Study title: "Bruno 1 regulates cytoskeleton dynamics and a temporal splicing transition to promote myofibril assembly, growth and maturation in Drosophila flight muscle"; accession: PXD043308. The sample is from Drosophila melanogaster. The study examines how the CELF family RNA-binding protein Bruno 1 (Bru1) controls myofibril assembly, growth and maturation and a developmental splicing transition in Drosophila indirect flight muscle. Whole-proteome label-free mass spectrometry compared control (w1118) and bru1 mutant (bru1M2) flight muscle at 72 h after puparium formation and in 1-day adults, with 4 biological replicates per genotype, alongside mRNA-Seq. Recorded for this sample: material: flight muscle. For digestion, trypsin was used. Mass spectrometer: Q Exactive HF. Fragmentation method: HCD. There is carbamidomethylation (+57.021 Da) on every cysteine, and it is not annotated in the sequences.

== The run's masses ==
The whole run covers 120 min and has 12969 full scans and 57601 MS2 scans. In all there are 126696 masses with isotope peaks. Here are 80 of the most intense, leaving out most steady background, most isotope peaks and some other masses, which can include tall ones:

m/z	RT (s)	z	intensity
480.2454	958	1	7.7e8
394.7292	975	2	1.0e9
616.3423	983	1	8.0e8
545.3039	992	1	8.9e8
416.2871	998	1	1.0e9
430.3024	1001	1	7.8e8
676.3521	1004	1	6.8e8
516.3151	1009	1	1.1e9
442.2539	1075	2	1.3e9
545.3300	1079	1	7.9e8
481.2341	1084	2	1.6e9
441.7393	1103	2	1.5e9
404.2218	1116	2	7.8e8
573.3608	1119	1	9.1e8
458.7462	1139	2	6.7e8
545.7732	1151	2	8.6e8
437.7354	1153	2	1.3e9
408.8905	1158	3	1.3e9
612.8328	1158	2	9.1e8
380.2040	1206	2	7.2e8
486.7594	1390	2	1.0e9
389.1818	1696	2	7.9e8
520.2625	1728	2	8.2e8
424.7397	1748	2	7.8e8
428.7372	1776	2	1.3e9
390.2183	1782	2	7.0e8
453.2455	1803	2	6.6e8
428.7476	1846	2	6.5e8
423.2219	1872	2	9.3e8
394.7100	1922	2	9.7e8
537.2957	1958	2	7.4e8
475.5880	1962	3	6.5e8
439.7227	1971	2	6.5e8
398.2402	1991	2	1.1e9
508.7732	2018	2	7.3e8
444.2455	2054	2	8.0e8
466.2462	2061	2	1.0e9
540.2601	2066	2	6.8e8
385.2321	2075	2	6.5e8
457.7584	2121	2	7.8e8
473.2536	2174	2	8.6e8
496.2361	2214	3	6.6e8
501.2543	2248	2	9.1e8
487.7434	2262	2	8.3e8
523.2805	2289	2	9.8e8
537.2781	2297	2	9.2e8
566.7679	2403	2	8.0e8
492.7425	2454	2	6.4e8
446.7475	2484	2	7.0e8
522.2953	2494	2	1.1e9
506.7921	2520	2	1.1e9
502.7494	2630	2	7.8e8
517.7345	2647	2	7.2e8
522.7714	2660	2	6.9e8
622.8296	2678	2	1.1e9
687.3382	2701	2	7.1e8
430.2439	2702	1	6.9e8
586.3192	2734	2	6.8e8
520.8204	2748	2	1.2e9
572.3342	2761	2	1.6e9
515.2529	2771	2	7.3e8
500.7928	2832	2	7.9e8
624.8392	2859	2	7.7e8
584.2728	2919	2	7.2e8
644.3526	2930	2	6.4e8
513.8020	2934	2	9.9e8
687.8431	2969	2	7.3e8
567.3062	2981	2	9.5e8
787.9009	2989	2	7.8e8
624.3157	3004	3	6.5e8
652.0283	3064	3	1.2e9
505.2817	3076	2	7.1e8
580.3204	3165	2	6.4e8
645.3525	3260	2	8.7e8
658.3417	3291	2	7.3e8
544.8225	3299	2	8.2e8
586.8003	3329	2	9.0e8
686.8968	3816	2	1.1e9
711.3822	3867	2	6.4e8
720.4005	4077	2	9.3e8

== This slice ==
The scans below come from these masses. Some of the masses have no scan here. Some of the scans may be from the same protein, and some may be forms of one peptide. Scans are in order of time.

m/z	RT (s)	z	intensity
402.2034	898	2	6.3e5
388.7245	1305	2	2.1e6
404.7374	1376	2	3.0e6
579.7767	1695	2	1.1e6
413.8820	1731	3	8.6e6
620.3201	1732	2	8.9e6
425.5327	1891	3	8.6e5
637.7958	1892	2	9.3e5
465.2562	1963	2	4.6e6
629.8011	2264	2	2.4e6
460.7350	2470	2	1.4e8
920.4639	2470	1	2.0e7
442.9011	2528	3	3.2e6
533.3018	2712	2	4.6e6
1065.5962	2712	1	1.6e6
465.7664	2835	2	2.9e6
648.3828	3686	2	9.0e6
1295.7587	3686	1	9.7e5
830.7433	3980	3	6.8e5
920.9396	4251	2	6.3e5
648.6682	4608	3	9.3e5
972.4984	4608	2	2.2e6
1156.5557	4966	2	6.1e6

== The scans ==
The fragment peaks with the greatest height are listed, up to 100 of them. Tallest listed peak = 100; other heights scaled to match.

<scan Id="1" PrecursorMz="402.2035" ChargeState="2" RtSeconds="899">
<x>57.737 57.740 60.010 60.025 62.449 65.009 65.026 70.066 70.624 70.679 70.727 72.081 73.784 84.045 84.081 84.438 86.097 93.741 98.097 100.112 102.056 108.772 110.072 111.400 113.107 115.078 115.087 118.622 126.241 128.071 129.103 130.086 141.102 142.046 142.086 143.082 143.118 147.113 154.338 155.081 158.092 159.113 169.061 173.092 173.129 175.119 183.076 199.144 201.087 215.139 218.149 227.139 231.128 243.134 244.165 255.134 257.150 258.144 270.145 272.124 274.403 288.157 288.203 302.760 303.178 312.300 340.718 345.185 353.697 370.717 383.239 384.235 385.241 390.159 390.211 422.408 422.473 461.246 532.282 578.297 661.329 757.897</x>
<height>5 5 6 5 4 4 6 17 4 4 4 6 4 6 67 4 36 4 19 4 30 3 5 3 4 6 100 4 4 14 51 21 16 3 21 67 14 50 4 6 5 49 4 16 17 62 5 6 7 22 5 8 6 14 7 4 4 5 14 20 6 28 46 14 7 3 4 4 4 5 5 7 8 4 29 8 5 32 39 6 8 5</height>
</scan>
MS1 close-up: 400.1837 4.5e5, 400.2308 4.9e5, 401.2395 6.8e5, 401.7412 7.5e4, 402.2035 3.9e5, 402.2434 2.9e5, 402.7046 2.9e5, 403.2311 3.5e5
Assigned peaks: [(175.119, "y1 +R"), (303.178, "y2 +Q"), (390.211, "y3 +S"), (461.246, "y4 +A"), (231.128, "y4^2+"), (532.282, "y5 +A"), (661.329, "y6 +E"), (143.082, "b2 +AA"), (272.124, "b3 +E"), (158.092, "y1-17"), (115.087, "a2"), (84.045, "E-18 immonium"), (102.056, "E immonium")]
Potential peptides:
- AAEAASQR, probability 0.99
Source protein: Synaptotagmin 1 (Syt1, P21521)

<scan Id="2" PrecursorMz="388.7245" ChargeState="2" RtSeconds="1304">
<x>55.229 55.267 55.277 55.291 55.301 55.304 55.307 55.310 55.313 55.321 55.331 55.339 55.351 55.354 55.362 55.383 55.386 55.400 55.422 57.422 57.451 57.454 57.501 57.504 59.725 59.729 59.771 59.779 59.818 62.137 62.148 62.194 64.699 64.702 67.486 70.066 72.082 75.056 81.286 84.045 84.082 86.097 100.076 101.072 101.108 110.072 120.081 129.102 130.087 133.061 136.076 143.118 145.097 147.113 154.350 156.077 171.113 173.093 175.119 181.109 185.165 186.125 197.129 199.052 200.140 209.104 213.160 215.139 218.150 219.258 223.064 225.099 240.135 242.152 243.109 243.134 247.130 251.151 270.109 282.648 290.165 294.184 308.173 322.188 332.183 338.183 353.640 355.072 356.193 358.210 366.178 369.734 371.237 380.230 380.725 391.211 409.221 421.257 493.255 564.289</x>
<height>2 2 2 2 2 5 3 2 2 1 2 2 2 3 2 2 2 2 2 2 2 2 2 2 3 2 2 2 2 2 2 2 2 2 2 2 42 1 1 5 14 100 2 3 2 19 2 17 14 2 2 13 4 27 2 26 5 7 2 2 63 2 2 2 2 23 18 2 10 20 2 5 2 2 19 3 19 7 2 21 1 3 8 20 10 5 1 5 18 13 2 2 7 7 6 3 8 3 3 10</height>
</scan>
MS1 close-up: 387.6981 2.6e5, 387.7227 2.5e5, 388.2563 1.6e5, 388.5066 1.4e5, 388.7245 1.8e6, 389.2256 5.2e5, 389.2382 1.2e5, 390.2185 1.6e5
Assigned peaks: [(156.077, "y1 +H"), (243.109, "y2 +S"), (356.193, "y3 +L"), (493.255, "y4 +H"), (247.130, "y4^2+"), (564.289, "y5 +A"), (282.648, "y5^2+"), (332.183, "y6^2+ +V"), (213.160, "b2 +LV"), (421.257, "b4 +AH"), (225.099, "y2-18"), (338.183, "y3-18"), (185.165, "a2"), (143.118, "int(VA-28)"), (171.113, "int(VA)"), (181.109, "int(AH-28)"), (209.104, "int(AH)"), (251.151, "int(HL)"), (308.173, "int(VAH)"), (322.188, "int(AHL)"), (409.221, "int(AHLS)"), (72.082, "V immonium"), (86.097, "L/I immonium"), (110.072, "H immonium")]
Potential peptides:
- LVAHLSH, probability 0.98
Source protein: Acetyl-CoA acetyltransferase 1, isoform A (Acat1, Q9W3N9)

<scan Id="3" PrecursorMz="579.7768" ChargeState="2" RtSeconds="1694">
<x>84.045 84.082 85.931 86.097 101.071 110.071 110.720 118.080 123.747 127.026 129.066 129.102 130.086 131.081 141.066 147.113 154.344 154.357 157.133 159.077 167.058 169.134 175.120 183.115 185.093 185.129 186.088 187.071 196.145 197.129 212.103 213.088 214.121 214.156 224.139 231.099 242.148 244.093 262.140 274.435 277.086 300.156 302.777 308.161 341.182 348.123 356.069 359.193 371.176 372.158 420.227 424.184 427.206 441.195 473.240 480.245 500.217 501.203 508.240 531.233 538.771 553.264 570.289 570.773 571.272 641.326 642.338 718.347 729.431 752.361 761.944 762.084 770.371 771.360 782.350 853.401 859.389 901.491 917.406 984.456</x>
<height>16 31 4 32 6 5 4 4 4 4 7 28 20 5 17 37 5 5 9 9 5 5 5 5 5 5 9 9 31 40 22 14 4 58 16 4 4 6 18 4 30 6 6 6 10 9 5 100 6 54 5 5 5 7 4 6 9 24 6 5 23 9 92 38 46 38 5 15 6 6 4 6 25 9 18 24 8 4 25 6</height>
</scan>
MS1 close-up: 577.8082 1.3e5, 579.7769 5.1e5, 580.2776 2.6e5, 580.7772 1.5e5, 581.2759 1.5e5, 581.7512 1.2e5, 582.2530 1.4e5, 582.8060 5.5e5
Assigned peaks: [(147.113, "y1 +K"), (262.140, "y2 +D"), (359.193, "y3 +P"), (473.240, "y4 +N"), (570.289, "y5 +P"), (641.326, "y6 +A"), (770.371, "y7 +E"), (917.406, "y8 +M[Oxidation]"), (242.148, "b2 +QI"), (129.102, "y1-18"), (130.086, "y1-17"), (341.182, "y3-18"), (553.264, "y5-17"), (752.361, "y7-18"), (853.401, "y8-64"), (224.139, "b2-18"), (371.176, "b3-18"), (372.158, "b3-17"), (500.217, "b4-18"), (501.203, "b4-17"), (782.350, "b7-18"), (101.071, "a1"), (214.156, "a2"), (570.773, "parent-18^2+"), (185.093, "int(PD-28)"), (212.103, "int(PN)"), (213.088, "int(PD)"), (277.086, "int(M[Oxidation]E)"), (348.123, "int(M[Oxidation]EA)"), (424.184, "int(PNPD)"), (84.045, "E-18 immonium"), (84.082, "K-17 immonium"), (86.097, "L/I immonium"), (571.272, "parent-18^2+ isotope")]
Potential peptides:
- QIM[Oxidation]EAPNPDK, probability 0.99
Source protein: 5-demethoxyubiquinone hydroxylase, mitochondrial (Coq7, Q9W3W4)

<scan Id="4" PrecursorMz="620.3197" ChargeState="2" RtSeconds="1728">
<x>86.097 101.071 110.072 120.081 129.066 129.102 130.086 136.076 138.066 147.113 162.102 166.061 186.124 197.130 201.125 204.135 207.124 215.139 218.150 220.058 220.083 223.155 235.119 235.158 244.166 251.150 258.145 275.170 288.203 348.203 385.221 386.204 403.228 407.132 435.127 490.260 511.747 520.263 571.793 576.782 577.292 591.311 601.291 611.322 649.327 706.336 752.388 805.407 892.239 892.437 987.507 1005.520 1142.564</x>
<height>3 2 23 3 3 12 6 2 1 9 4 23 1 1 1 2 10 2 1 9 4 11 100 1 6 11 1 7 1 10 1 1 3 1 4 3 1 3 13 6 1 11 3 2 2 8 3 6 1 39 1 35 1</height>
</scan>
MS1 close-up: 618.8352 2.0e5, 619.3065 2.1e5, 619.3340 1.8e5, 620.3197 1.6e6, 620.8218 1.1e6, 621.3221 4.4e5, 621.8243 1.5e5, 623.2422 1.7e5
Assigned peaks: [(147.113, "y1 +K"), (218.150, "y2 +A"), (275.170, "y3 +G"), (403.228, "y4 +Q"), (490.260, "y5 +S"), (591.311, "y6 +T"), (706.336, "y7 +D"), (805.407, "y8 +V"), (892.437, "y9 +S"), (1005.520, "y10 +I"), (1142.564, "y11 +H"), (571.793, "y11^2+"), (235.119, "b2 +PH"), (348.203, "b3 +I"), (649.327, "b6 +SVD"), (511.747, "b10^2+"), (129.102, "y1-18"), (130.086, "y1-17"), (201.125, "y2-17"), (258.145, "y3-17"), (385.221, "y4-18"), (386.204, "y4-17"), (987.507, "y10-18"), (207.124, "a2"), (611.322, "parent-18^2+"), (129.066, "int(GA)"), (223.155, "int(HI-28)"), (251.150, "int(HI)"), (86.097, "L/I immonium"), (101.071, "Q immonium"), (110.072, "H immonium")]
Potential peptides:
- PHISVDTSQGAK, probability 0.99
Source protein: Endoplasmic reticulum chaperone BiP (Hsc70-3, P29844)

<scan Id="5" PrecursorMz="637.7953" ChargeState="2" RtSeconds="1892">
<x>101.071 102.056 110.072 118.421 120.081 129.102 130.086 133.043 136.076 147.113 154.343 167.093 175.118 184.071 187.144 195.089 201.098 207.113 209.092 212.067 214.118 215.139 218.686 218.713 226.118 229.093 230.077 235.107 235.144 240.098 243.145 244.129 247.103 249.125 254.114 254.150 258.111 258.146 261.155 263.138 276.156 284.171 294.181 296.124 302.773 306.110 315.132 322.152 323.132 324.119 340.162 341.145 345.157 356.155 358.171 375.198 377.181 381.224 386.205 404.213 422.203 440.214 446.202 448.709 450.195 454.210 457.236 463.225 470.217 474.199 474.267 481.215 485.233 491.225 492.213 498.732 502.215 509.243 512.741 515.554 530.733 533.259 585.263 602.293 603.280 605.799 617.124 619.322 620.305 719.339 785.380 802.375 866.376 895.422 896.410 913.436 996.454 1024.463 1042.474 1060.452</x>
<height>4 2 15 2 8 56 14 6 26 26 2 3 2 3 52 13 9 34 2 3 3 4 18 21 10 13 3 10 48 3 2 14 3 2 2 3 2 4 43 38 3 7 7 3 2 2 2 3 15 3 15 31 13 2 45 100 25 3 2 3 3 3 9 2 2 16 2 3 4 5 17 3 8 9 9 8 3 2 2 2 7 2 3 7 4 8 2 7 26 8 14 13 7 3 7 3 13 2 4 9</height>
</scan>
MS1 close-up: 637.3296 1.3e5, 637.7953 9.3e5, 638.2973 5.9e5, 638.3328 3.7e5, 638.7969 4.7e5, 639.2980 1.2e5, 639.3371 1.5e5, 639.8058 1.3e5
Assigned peaks: [(147.113, "y1 +K"), (276.156, "y2 +E"), (404.213, "y3 +Q"), (533.259, "y4 +E"), (719.339, "y5 +W"), (866.376, "y6 +M[Oxidation]"), (502.215, "y7^2+ +H"), (1060.452, "y8 +G"), (530.733, "y8^2+"), (215.139, "b2 +TI"), (129.102, "y1-18"), (130.086, "y1-17"), (258.146, "y2-18"), (386.205, "y3-18"), (802.375, "y6-64"), (470.217, "y7-64^2+"), (996.454, "y8-64"), (498.732, "y8-64^2+"), (254.150, "b3-18"), (491.225, "b8-18^2+"), (187.144, "a2"), (605.799, "parent-64^2+"), (101.071, "Q immonium"), (102.056, "E immonium"), (110.072, "H immonium")]
Potential peptides:
- TIGHM[Oxidation]WEQEK, probability 0.99
Source protein: 5-demethoxyubiquinone hydroxylase, mitochondrial (Coq7, Q9W3W4)

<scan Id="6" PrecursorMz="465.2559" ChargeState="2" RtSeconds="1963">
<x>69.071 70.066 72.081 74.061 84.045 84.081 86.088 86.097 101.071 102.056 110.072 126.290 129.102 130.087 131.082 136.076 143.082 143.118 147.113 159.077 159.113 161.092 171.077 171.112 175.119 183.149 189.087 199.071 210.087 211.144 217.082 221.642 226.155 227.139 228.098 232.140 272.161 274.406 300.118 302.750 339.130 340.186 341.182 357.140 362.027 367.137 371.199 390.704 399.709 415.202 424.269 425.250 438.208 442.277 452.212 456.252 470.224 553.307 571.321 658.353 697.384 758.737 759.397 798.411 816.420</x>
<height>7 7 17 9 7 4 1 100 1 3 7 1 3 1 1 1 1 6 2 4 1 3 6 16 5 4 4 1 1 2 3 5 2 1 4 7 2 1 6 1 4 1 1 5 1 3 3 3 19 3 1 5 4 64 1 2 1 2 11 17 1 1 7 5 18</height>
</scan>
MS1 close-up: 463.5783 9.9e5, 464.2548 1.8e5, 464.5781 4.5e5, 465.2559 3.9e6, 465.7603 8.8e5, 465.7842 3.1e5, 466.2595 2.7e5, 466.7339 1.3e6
Assigned peaks: [(175.119, "y1 +R"), (232.140, "y2 +G"), (442.277, "y4 +PI"), (221.642, "y4^2+"), (571.321, "y5 +E"), (658.353, "y6 +S"), (759.397, "y7 +T"), (816.420, "y8 +G"), (171.112, "b2 +IG"), (272.161, "b3 +T"), (424.269, "y4-18"), (425.250, "y4-17"), (553.307, "y5-18"), (371.199, "y7-18^2+"), (798.411, "y8-18"), (399.709, "y8-18^2+"), (341.182, "b4-18"), (470.224, "b5-18"), (143.118, "a2"), (456.252, "parent-18^2+"), (131.082, "int(GT-28)"), (159.077, "int(GT)"), (161.092, "int(TS-28)"), (171.077, "int(TS-18)"), (183.149, "int(PI-28)"), (189.087, "int(TS)"), (199.071, "int(SE-18)"), (211.144, "int(PI)"), (217.082, "int(SE)"), (340.186, "int(EPI)"), (70.066, "P immonium"), (74.061, "T immonium"), (84.045, "E-18 immonium"), (86.097, "L/I immonium"), (102.056, "E immonium")]
Potential peptides:
- IGTSEPIGR, probability 0.99
Source protein: Synaptotagmin 1 (Syt1, P21521)

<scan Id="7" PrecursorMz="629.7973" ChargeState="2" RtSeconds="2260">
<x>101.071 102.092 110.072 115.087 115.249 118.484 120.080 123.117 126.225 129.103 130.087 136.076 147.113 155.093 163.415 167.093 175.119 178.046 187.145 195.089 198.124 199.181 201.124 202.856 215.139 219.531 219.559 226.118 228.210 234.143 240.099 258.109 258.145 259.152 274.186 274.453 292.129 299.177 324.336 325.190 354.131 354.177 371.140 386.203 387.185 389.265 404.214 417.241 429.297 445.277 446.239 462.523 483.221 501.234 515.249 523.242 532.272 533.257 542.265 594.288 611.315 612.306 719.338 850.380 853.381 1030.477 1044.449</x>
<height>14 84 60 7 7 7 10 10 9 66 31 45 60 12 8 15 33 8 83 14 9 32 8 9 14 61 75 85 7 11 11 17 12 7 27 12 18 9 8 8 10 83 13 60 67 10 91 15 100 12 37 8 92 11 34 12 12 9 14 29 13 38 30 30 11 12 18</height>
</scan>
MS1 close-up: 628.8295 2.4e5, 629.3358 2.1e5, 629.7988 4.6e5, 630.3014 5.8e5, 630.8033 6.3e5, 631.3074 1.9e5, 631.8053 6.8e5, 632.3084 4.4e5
Against scan 5, the neutral mass is about 16.00 Da lighter. Recurring here: that scan's b2, y1, y3, y4 and y5. Shifted by that mass: scan 5's y6 to 850.380, y8 to 1044.449.
Assigned peaks: [(147.113, "y1 +K"), (404.214, "y3 +QE"), (533.257, "y4 +E"), (719.338, "y5 +W"), (850.380, "y6 +M"), (1044.449, "y8 +GH"), (215.139, "b2 +TI"), (129.103, "y1-18"), (130.087, "y1-17"), (258.145, "y2-18"), (386.203, "y3-18"), (387.185, "y3-17"), (515.249, "y4-18"), (483.221, "b8-18^2+"), (187.145, "a2"), (101.071, "Q immonium"), (110.072, "H immonium")]
Potential peptides:
- TIGHMWEQEK, probability 0.99
Source protein: 5-demethoxyubiquinone hydroxylase, mitochondrial (Coq7, Q9W3W4)

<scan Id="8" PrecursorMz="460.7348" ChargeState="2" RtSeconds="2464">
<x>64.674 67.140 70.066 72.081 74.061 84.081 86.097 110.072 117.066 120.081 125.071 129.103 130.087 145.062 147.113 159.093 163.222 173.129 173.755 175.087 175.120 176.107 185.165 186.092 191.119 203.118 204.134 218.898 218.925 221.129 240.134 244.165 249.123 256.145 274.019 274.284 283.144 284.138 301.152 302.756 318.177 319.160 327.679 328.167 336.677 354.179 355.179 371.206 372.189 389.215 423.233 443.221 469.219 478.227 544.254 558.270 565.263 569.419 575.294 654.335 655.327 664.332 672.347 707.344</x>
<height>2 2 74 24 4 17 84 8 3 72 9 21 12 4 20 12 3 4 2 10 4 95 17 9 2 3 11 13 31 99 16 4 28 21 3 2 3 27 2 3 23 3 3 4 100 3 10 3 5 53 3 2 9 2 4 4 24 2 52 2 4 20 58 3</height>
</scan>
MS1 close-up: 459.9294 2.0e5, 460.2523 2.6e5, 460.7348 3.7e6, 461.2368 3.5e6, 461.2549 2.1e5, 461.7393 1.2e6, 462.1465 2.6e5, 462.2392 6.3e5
Assigned peaks: [(147.113, "y1 +K"), (204.134, "y2 +G"), (318.177, "y3 +N"), (389.215, "y4 +A"), (575.294, "y5 +W"), (672.347, "y6 +P"), (336.677, "y6^2+"), (249.123, "b2 +FT"), (129.103, "y1-18"), (130.087, "y1-17"), (301.152, "y3-17"), (371.206, "y4-18"), (372.189, "y4-17"), (558.270, "y5-17"), (328.167, "b3-18"), (221.129, "a2"), (256.145, "int(PW-28)"), (284.138, "int(PW)"), (355.179, "int(PWA)"), (469.219, "int(PWAN)"), (70.066, "P immonium"), (74.061, "T immonium"), (84.081, "K-17 immonium"), (120.081, "F immonium"), (159.093, "W immonium")]
Potential peptides:
- FTPWANGK, probability 0.99
Source protein: Protein stunted (sun, Q9VXN2)

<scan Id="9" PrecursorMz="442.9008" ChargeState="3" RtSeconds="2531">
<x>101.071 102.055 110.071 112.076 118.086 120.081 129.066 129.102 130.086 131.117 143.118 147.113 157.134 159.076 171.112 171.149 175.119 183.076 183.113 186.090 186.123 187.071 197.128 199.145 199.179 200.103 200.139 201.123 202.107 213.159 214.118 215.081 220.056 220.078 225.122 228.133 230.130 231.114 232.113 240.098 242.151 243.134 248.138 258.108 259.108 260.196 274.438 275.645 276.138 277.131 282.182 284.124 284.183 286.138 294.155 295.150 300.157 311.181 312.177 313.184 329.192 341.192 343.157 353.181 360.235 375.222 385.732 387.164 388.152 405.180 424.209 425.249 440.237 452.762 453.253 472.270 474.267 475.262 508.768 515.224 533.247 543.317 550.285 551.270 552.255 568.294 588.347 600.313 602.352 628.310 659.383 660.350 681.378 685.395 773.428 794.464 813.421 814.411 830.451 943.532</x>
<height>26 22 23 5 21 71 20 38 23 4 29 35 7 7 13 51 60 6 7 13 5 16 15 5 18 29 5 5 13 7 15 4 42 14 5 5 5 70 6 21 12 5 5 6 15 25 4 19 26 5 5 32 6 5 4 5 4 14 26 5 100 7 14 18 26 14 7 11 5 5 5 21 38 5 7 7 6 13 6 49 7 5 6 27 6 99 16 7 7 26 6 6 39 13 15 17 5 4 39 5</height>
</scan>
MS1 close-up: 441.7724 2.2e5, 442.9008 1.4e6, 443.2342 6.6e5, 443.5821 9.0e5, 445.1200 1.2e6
Assigned peaks: [(175.119, "y1 +R"), (312.177, "y2 +H"), (440.237, "y3 +Q"), (568.294, "y4 +Q"), (681.378, "y5 +I"), (341.192, "y5^2+"), (794.464, "y6 +L"), (276.138, "b2 +QF"), (405.180, "b3 +E"), (295.150, "y2-17"), (550.285, "y4-18"), (551.270, "y4-17"), (453.253, "y7-17^2+"), (259.108, "b2-17"), (387.164, "b3-18"), (388.152, "b3-17"), (515.224, "b4-18"), (628.310, "b5-18"), (101.071, "a1"), (248.138, "a2"), (102.055, "E immonium"), (110.071, "H immonium"), (120.081, "F immonium")]
Potential peptides:
- QFEQLIQQHR, probability 0.99
Source protein: 5-demethoxyubiquinone hydroxylase, mitochondrial (Coq7, Q9W3W4)

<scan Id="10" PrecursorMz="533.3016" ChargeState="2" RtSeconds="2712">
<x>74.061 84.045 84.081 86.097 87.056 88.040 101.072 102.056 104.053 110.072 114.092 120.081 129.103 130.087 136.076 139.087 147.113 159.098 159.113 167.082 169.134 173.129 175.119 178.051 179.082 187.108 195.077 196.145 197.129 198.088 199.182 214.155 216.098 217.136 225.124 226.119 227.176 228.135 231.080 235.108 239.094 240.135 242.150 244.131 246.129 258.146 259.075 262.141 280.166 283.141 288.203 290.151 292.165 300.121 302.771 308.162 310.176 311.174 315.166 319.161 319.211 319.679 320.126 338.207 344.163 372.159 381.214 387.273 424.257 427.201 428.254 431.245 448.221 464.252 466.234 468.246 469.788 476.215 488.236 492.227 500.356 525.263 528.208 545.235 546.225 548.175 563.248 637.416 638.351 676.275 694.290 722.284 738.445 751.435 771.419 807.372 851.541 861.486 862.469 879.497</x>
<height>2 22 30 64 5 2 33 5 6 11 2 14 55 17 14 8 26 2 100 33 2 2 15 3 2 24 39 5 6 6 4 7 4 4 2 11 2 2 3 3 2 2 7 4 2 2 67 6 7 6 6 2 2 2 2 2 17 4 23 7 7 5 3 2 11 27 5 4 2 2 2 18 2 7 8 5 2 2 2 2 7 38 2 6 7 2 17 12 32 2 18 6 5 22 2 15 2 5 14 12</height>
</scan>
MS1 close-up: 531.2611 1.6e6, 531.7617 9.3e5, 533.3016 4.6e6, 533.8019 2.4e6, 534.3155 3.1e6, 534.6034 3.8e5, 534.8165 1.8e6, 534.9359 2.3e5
Assigned peaks: [(147.113, "y1 +K"), (310.176, "y2 +Y"), (381.214, "y3 +A"), (468.246, "y4 +S"), (525.263, "y5 +G"), (638.351, "y6 +L"), (319.679, "y6^2+"), (751.435, "y7 +L"), (879.497, "y8 +Q"), (187.108, "b2 +SV"), (315.166, "b3 +Q"), (428.254, "b4 +L"), (129.103, "y1-18"), (130.087, "y1-17"), (292.165, "y2-18"), (861.486, "y8-18"), (862.469, "y8-17"), (431.245, "y8-18^2+"), (159.113, "a2"), (198.088, "int(GSA-18)"), (216.098, "int(GSA)"), (240.135, "int(LGS-18)"), (258.146, "int(LGS)"), (84.045, "Q-17 immonium"), (84.081, "K-17 immonium"), (86.097, "L/I immonium"), (101.072, "Q immonium"), (136.076, "Y immonium")]
Potential peptides:
- SVQLLGSAYK, probability 0.99
Source protein: Synaptotagmin 1 (Syt1, P21521)

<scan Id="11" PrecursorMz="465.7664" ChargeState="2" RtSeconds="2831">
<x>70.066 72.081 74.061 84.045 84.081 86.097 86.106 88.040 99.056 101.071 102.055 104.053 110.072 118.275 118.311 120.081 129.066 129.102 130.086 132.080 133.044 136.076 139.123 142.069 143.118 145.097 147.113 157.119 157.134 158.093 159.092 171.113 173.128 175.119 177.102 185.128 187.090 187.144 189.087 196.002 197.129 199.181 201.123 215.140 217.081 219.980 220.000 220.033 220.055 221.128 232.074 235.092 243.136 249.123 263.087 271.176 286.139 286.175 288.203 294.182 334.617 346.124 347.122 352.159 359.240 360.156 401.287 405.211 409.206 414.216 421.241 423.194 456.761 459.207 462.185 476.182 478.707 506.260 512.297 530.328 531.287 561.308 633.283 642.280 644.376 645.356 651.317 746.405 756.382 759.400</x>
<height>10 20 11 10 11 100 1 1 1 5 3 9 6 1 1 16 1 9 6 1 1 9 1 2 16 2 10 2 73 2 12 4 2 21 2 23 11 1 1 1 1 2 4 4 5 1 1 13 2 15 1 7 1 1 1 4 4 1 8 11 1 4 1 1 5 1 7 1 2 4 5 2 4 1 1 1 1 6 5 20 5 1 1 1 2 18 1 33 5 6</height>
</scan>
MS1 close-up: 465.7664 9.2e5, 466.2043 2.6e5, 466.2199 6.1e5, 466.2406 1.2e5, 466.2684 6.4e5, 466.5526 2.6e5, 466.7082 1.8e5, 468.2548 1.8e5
Assigned peaks: [(175.119, "y1 +R"), (288.203, "y2 +I"), (401.287, "y3 +I"), (530.328, "y4 +E"), (645.356, "y5 +D"), (746.405, "y6 +T"), (185.128, "b2 +AL"), (286.175, "b3 +T"), (158.093, "y1-17"), (271.176, "y2-17"), (421.241, "y7-18^2+"), (157.134, "a2"), (456.761, "parent-18^2+"), (187.144, "int(LT-28)"), (189.087, "int(TD-28)"), (197.129, "int(LT-18)"), (215.140, "int(LT)"), (217.081, "int(TD)"), (243.136, "int(EI)"), (346.124, "int(TDE)"), (459.207, "int(LTDE)"), (74.061, "T immonium"), (84.045, "E-18 immonium"), (86.097, "L/I immonium"), (88.040, "D immonium"), (102.055, "E immonium")]
Potential peptides:
- ALTDEIIR, probability 0.99
Source protein: 5-demethoxyubiquinone hydroxylase, mitochondrial (Coq7, Q9W3W4)

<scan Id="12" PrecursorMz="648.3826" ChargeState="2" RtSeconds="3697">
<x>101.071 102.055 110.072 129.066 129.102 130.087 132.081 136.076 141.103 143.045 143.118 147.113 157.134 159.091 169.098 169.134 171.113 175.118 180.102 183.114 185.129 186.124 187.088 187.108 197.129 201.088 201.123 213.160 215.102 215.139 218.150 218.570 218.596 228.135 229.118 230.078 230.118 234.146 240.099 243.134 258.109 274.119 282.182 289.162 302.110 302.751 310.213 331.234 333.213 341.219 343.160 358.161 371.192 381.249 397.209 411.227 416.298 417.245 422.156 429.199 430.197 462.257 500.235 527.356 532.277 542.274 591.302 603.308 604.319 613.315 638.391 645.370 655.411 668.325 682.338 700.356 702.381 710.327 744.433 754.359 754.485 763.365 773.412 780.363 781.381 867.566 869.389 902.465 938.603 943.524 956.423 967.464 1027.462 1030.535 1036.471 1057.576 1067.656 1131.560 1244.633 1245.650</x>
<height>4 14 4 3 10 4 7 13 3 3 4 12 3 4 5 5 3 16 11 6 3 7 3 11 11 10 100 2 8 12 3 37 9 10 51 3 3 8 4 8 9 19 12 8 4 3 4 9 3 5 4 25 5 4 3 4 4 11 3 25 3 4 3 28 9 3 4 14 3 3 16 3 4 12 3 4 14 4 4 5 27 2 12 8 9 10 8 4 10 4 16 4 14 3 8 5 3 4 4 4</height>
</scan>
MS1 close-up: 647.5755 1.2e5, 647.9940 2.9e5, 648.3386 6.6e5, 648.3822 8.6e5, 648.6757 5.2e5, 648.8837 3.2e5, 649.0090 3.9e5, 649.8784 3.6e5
Assigned peaks: [(147.113, "y1 +K"), (218.150, "y2 +A"), (331.234, "y3 +I"), (527.356, "y5 +PV"), (655.411, "y6 +Q"), (754.485, "y7 +V"), (867.566, "y8 +I"), (938.603, "y9 +A"), (1067.656, "y10 +E"), (229.118, "b2 +DL"), (358.161, "b3 +E"), (429.199, "b4 +A"), (129.102, "y1-18"), (130.087, "y1-17"), (638.391, "y6-17"), (201.123, "a2"), (310.213, "int(PVI)"), (341.219, "int(IVQ)"), (381.249, "int(PVIA)"), (101.071, "Q immonium"), (102.055, "E immonium")]
Potential peptides:
- DLEAIVQPVIAK, probability 0.99
Source protein: Endoplasmic reticulum chaperone BiP (Hsc70-3, P29844)

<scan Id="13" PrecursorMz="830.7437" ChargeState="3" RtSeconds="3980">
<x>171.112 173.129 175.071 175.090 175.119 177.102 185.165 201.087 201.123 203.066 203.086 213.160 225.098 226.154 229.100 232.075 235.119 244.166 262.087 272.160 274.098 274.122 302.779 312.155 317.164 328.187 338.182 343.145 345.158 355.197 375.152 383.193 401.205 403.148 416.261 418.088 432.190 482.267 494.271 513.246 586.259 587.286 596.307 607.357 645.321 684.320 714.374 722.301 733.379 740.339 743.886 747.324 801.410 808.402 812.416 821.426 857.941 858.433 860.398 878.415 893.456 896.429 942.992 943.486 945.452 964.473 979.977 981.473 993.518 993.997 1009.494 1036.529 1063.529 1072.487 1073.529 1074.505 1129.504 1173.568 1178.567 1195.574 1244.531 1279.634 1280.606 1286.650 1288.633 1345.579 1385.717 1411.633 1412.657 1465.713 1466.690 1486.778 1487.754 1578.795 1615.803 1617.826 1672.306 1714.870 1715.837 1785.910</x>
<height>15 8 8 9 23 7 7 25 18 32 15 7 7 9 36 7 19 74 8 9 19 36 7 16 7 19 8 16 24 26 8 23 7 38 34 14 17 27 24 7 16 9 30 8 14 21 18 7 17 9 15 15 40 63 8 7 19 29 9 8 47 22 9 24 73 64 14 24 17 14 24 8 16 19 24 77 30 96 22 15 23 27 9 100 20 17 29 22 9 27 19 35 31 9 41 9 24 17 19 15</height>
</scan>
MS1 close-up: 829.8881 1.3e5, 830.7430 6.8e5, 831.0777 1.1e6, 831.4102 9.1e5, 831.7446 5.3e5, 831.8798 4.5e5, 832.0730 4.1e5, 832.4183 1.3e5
Assigned peaks: [(175.119, "y1 +R"), (416.261, "y3 +QL"), (808.402, "y6 +YND"), (945.452, "y7 +H"), (1074.505, "y8 +E"), (1173.568, "y9 +V"), (587.286, "y9^2+"), (1286.650, "y10 +I"), (1385.717, "y11 +V"), (1486.778, "y12 +T"), (743.886, "y12^2+"), (1615.803, "y13 +E"), (1714.870, "y14 +V"), (857.941, "y14^2+"), (1785.910, "y15 +A"), (893.456, "y15^2+"), (942.992, "y16^2+ +V"), (993.518, "y17^2+ +T"), (1073.529, "y18^2+ +C"), (274.122, "b3 +AAM"), (345.158, "b4 +A"), (317.164, "a4"), (272.160, "int(TVA)"), (401.205, "int(AVET)"), (432.190, "int(ACTV)")]
Potential peptides:
- AAMACTVAVETVIVEHYNDQLR, probability 0.99
Source protein: 5-demethoxyubiquinone hydroxylase, mitochondrial (Coq7, Q9W3W4)

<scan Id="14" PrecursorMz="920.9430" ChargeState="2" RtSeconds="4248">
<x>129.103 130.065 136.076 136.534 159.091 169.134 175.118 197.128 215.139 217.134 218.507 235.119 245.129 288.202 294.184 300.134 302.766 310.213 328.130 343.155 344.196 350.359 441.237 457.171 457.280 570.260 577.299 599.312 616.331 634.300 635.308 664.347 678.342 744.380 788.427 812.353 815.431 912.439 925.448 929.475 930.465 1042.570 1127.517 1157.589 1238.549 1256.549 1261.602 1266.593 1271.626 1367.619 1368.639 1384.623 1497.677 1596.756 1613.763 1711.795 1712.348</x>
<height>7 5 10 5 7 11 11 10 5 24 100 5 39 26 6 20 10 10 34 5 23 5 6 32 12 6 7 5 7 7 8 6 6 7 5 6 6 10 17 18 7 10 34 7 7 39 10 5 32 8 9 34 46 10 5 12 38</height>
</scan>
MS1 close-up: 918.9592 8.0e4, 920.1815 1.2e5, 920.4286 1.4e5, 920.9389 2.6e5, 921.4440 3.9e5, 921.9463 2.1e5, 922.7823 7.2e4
Assigned peaks: [(175.118, "y1 +R"), (812.353, "y6"), (925.448, "y7 +I"), (1127.517, "y9 +SD"), (1256.549, "y10 +E"), (1384.623, "y11 +Q"), (1497.677, "y12 +L"), (1596.756, "y13 +V"), (245.129, "b2 +FP"), (344.196, "b3 +V"), (457.280, "b4 +L"), (1238.549, "y10-18"), (217.134, "a2"), (912.439, "parent-17^2+"), (310.213, "int(PVL)")]
Potential peptides:
- FPVLQESDIEETFMR, probability 0.99
Source protein: AT22563p2 (Dmel\CG30100, A1ZAD7)

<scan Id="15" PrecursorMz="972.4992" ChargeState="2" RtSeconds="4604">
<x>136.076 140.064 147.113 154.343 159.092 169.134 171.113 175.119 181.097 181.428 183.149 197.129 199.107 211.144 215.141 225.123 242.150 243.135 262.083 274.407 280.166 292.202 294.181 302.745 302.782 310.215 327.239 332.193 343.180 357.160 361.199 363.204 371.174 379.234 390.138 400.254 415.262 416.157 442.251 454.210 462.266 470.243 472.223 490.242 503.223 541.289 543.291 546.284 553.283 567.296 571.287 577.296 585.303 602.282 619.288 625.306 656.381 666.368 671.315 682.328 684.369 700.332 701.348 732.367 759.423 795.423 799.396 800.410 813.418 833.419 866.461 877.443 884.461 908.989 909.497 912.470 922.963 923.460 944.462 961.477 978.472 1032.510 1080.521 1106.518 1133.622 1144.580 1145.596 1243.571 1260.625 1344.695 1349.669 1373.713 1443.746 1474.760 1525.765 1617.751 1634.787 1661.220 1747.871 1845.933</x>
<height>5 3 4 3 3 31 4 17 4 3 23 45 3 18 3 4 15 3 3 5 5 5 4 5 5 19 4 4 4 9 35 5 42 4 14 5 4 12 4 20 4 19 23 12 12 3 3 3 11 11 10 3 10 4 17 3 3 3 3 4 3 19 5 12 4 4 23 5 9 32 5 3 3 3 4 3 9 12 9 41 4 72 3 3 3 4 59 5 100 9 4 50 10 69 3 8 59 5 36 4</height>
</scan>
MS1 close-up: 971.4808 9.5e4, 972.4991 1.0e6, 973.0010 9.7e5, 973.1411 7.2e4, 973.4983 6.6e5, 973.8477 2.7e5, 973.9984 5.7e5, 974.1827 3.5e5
Assigned peaks: [(175.119, "y1 +R"), (361.199, "y2 +W"), (490.242, "y3 +E"), (619.288, "y4 +E"), (732.367, "y5 +I"), (833.419, "y6 +T"), (961.477, "y7 +Q"), (1032.510, "y8 +A"), (1145.596, "y9 +L"), (1260.625, "y10 +D"), (1373.713, "y11 +I"), (1474.760, "y12 +T"), (1634.787, "y13 +C"), (1747.871, "y14 +L"), (922.963, "y15^2+ +P"), (197.129, "b2 +VP"), (310.215, "b3 +L"), (470.243, "b4 +C"), (571.287, "b5 +T"), (684.369, "b6 +I"), (799.396, "b7 +D"), (472.223, "y3-18"), (944.462, "y7-17"), (1617.751, "y13-17"), (292.202, "b3-18"), (553.283, "b5-18"), (666.368, "b6-18"), (169.134, "a2"), (442.251, "a4"), (656.381, "a6"), (183.149, "int(PL-28)"), (211.144, "int(PL)"), (215.141, "int(TI)"), (225.123, "int(IE-18)"), (243.135, "int(IE)"), (262.083, "int(CT)"), (371.174, "int(PLC)"), (585.303, "int(PLCTI)"), (700.332, "int(PLCTID)"), (159.092, "W immonium"), (923.460, "y15^2+ isotope")]
Potential peptides:
- VPLCTIDLAQTIEEWR, probability 0.99
Source protein: Synaptotagmin 1 (Syt1, P21521)

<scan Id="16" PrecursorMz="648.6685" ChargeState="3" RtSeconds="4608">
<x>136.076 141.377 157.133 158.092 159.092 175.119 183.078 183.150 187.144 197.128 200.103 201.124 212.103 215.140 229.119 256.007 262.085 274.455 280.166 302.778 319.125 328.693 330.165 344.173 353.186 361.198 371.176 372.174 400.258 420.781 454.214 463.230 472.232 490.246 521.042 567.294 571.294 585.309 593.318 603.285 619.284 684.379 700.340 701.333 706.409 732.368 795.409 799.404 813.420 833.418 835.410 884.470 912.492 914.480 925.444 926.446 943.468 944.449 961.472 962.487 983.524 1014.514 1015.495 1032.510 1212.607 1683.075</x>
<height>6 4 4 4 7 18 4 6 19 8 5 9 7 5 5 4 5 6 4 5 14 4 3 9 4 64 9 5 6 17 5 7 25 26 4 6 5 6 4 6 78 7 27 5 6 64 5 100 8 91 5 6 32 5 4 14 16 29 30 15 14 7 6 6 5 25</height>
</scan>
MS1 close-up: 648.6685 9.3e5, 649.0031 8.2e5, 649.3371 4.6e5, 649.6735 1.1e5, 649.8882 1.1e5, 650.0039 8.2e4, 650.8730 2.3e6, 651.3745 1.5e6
The same neutral mass as scan 15, in a different charge state and at about the same time. Recurring here: scan 15's y1, y2, y3, y4, y5, y6, y7 and y8.
Assigned peaks: [(175.119, "y1 +R"), (361.198, "y2 +W"), (490.246, "y3 +E"), (619.284, "y4 +E"), (732.368, "y5 +I"), (833.418, "y6 +T"), (961.472, "y7 +Q"), (1032.510, "y8 +A"), (197.128, "b2 +VP"), (571.294, "b5 +LCT"), (684.379, "b6 +I"), (799.404, "b7 +D"), (912.492, "b8 +L"), (983.524, "b9 +A"), (158.092, "y1-17"), (344.173, "y2-17"), (472.232, "y3-18"), (943.468, "y7-18"), (944.449, "y7-17"), (1015.495, "y8-17"), (187.144, "int(TI-28)"), (200.103, "int(AQ)"), (201.124, "int(ID-28)"), (215.140, "int(TI)"), (229.119, "int(ID)"), (262.085, "int(CT)"), (330.165, "int(TID)"), (371.176, "int(PLC)"), (372.174, "int(IEE)"), (585.309, "int(PLCTI)"), (159.092, "W immonium")]
Potential peptides:
- VPLCTIDLAQTIEEWR, probability 0.99
Source protein: Synaptotagmin 1 (Syt1, P21521)

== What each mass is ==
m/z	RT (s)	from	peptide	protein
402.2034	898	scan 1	AAEAASQR	Syt1
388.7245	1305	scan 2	LVAHLSH	Acat1
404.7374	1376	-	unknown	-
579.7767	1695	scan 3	QIM[Oxidation]EAPNPDK	Coq7
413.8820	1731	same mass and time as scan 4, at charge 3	PHISVDTSQGAK	Hsc70-3
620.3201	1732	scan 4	PHISVDTSQGAK	Hsc70-3
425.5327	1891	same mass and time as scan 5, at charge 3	TIGHM[Oxidation]WEQEK	Coq7
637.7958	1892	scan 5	TIGHM[Oxidation]WEQEK	Coq7
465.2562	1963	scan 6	IGTSEPIGR	Syt1
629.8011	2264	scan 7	TIGHMWEQEK	Coq7
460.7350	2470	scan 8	FTPWANGK	sun
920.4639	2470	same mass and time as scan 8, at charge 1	FTPWANGK	sun
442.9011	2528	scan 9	QFEQLIQQHR	Coq7
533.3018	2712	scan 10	SVQLLGSAYK	Syt1
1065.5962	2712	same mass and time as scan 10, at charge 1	SVQLLGSAYK	Syt1
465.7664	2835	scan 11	ALTDEIIR	Coq7
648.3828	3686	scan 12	DLEAIVQPVIAK	Hsc70-3
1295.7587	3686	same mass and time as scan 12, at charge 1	DLEAIVQPVIAK	Hsc70-3
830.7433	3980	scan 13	AAMACTVAVETVIVEHYNDQLR	Coq7
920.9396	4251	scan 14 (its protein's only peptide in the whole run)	FPVLQESDIEETFMR	AT22563p2 (A1ZAD7) (rests on one peptide)
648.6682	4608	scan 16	VPLCTIDLAQTIEEWR	Syt1
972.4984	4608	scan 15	VPLCTIDLAQTIEEWR	Syt1
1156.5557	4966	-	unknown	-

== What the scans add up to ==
- Scans 1, 6, 10, 15 and 16: 4 peptides of Synaptotagmin 1 (Syt1, P21521). These scans cover residues 57-64, 156-165, 297-312 and 420-428 of its 474 residues.
- Scans 3, 5, 7, 9, 11 and 13: 5 peptides of 5-demethoxyubiquinone hydroxylase, mitochondrial (Coq7, Q9W3W4). These scans cover residues 50-57, 85-94, 99-108 and 136-167 of its 219 residues.
- Scans 4 and 12: 2 peptides of Endoplasmic reticulum chaperone BiP (Hsc70-3, P29844). These scans cover residues 127-138 and 622-633 of its 656 residues.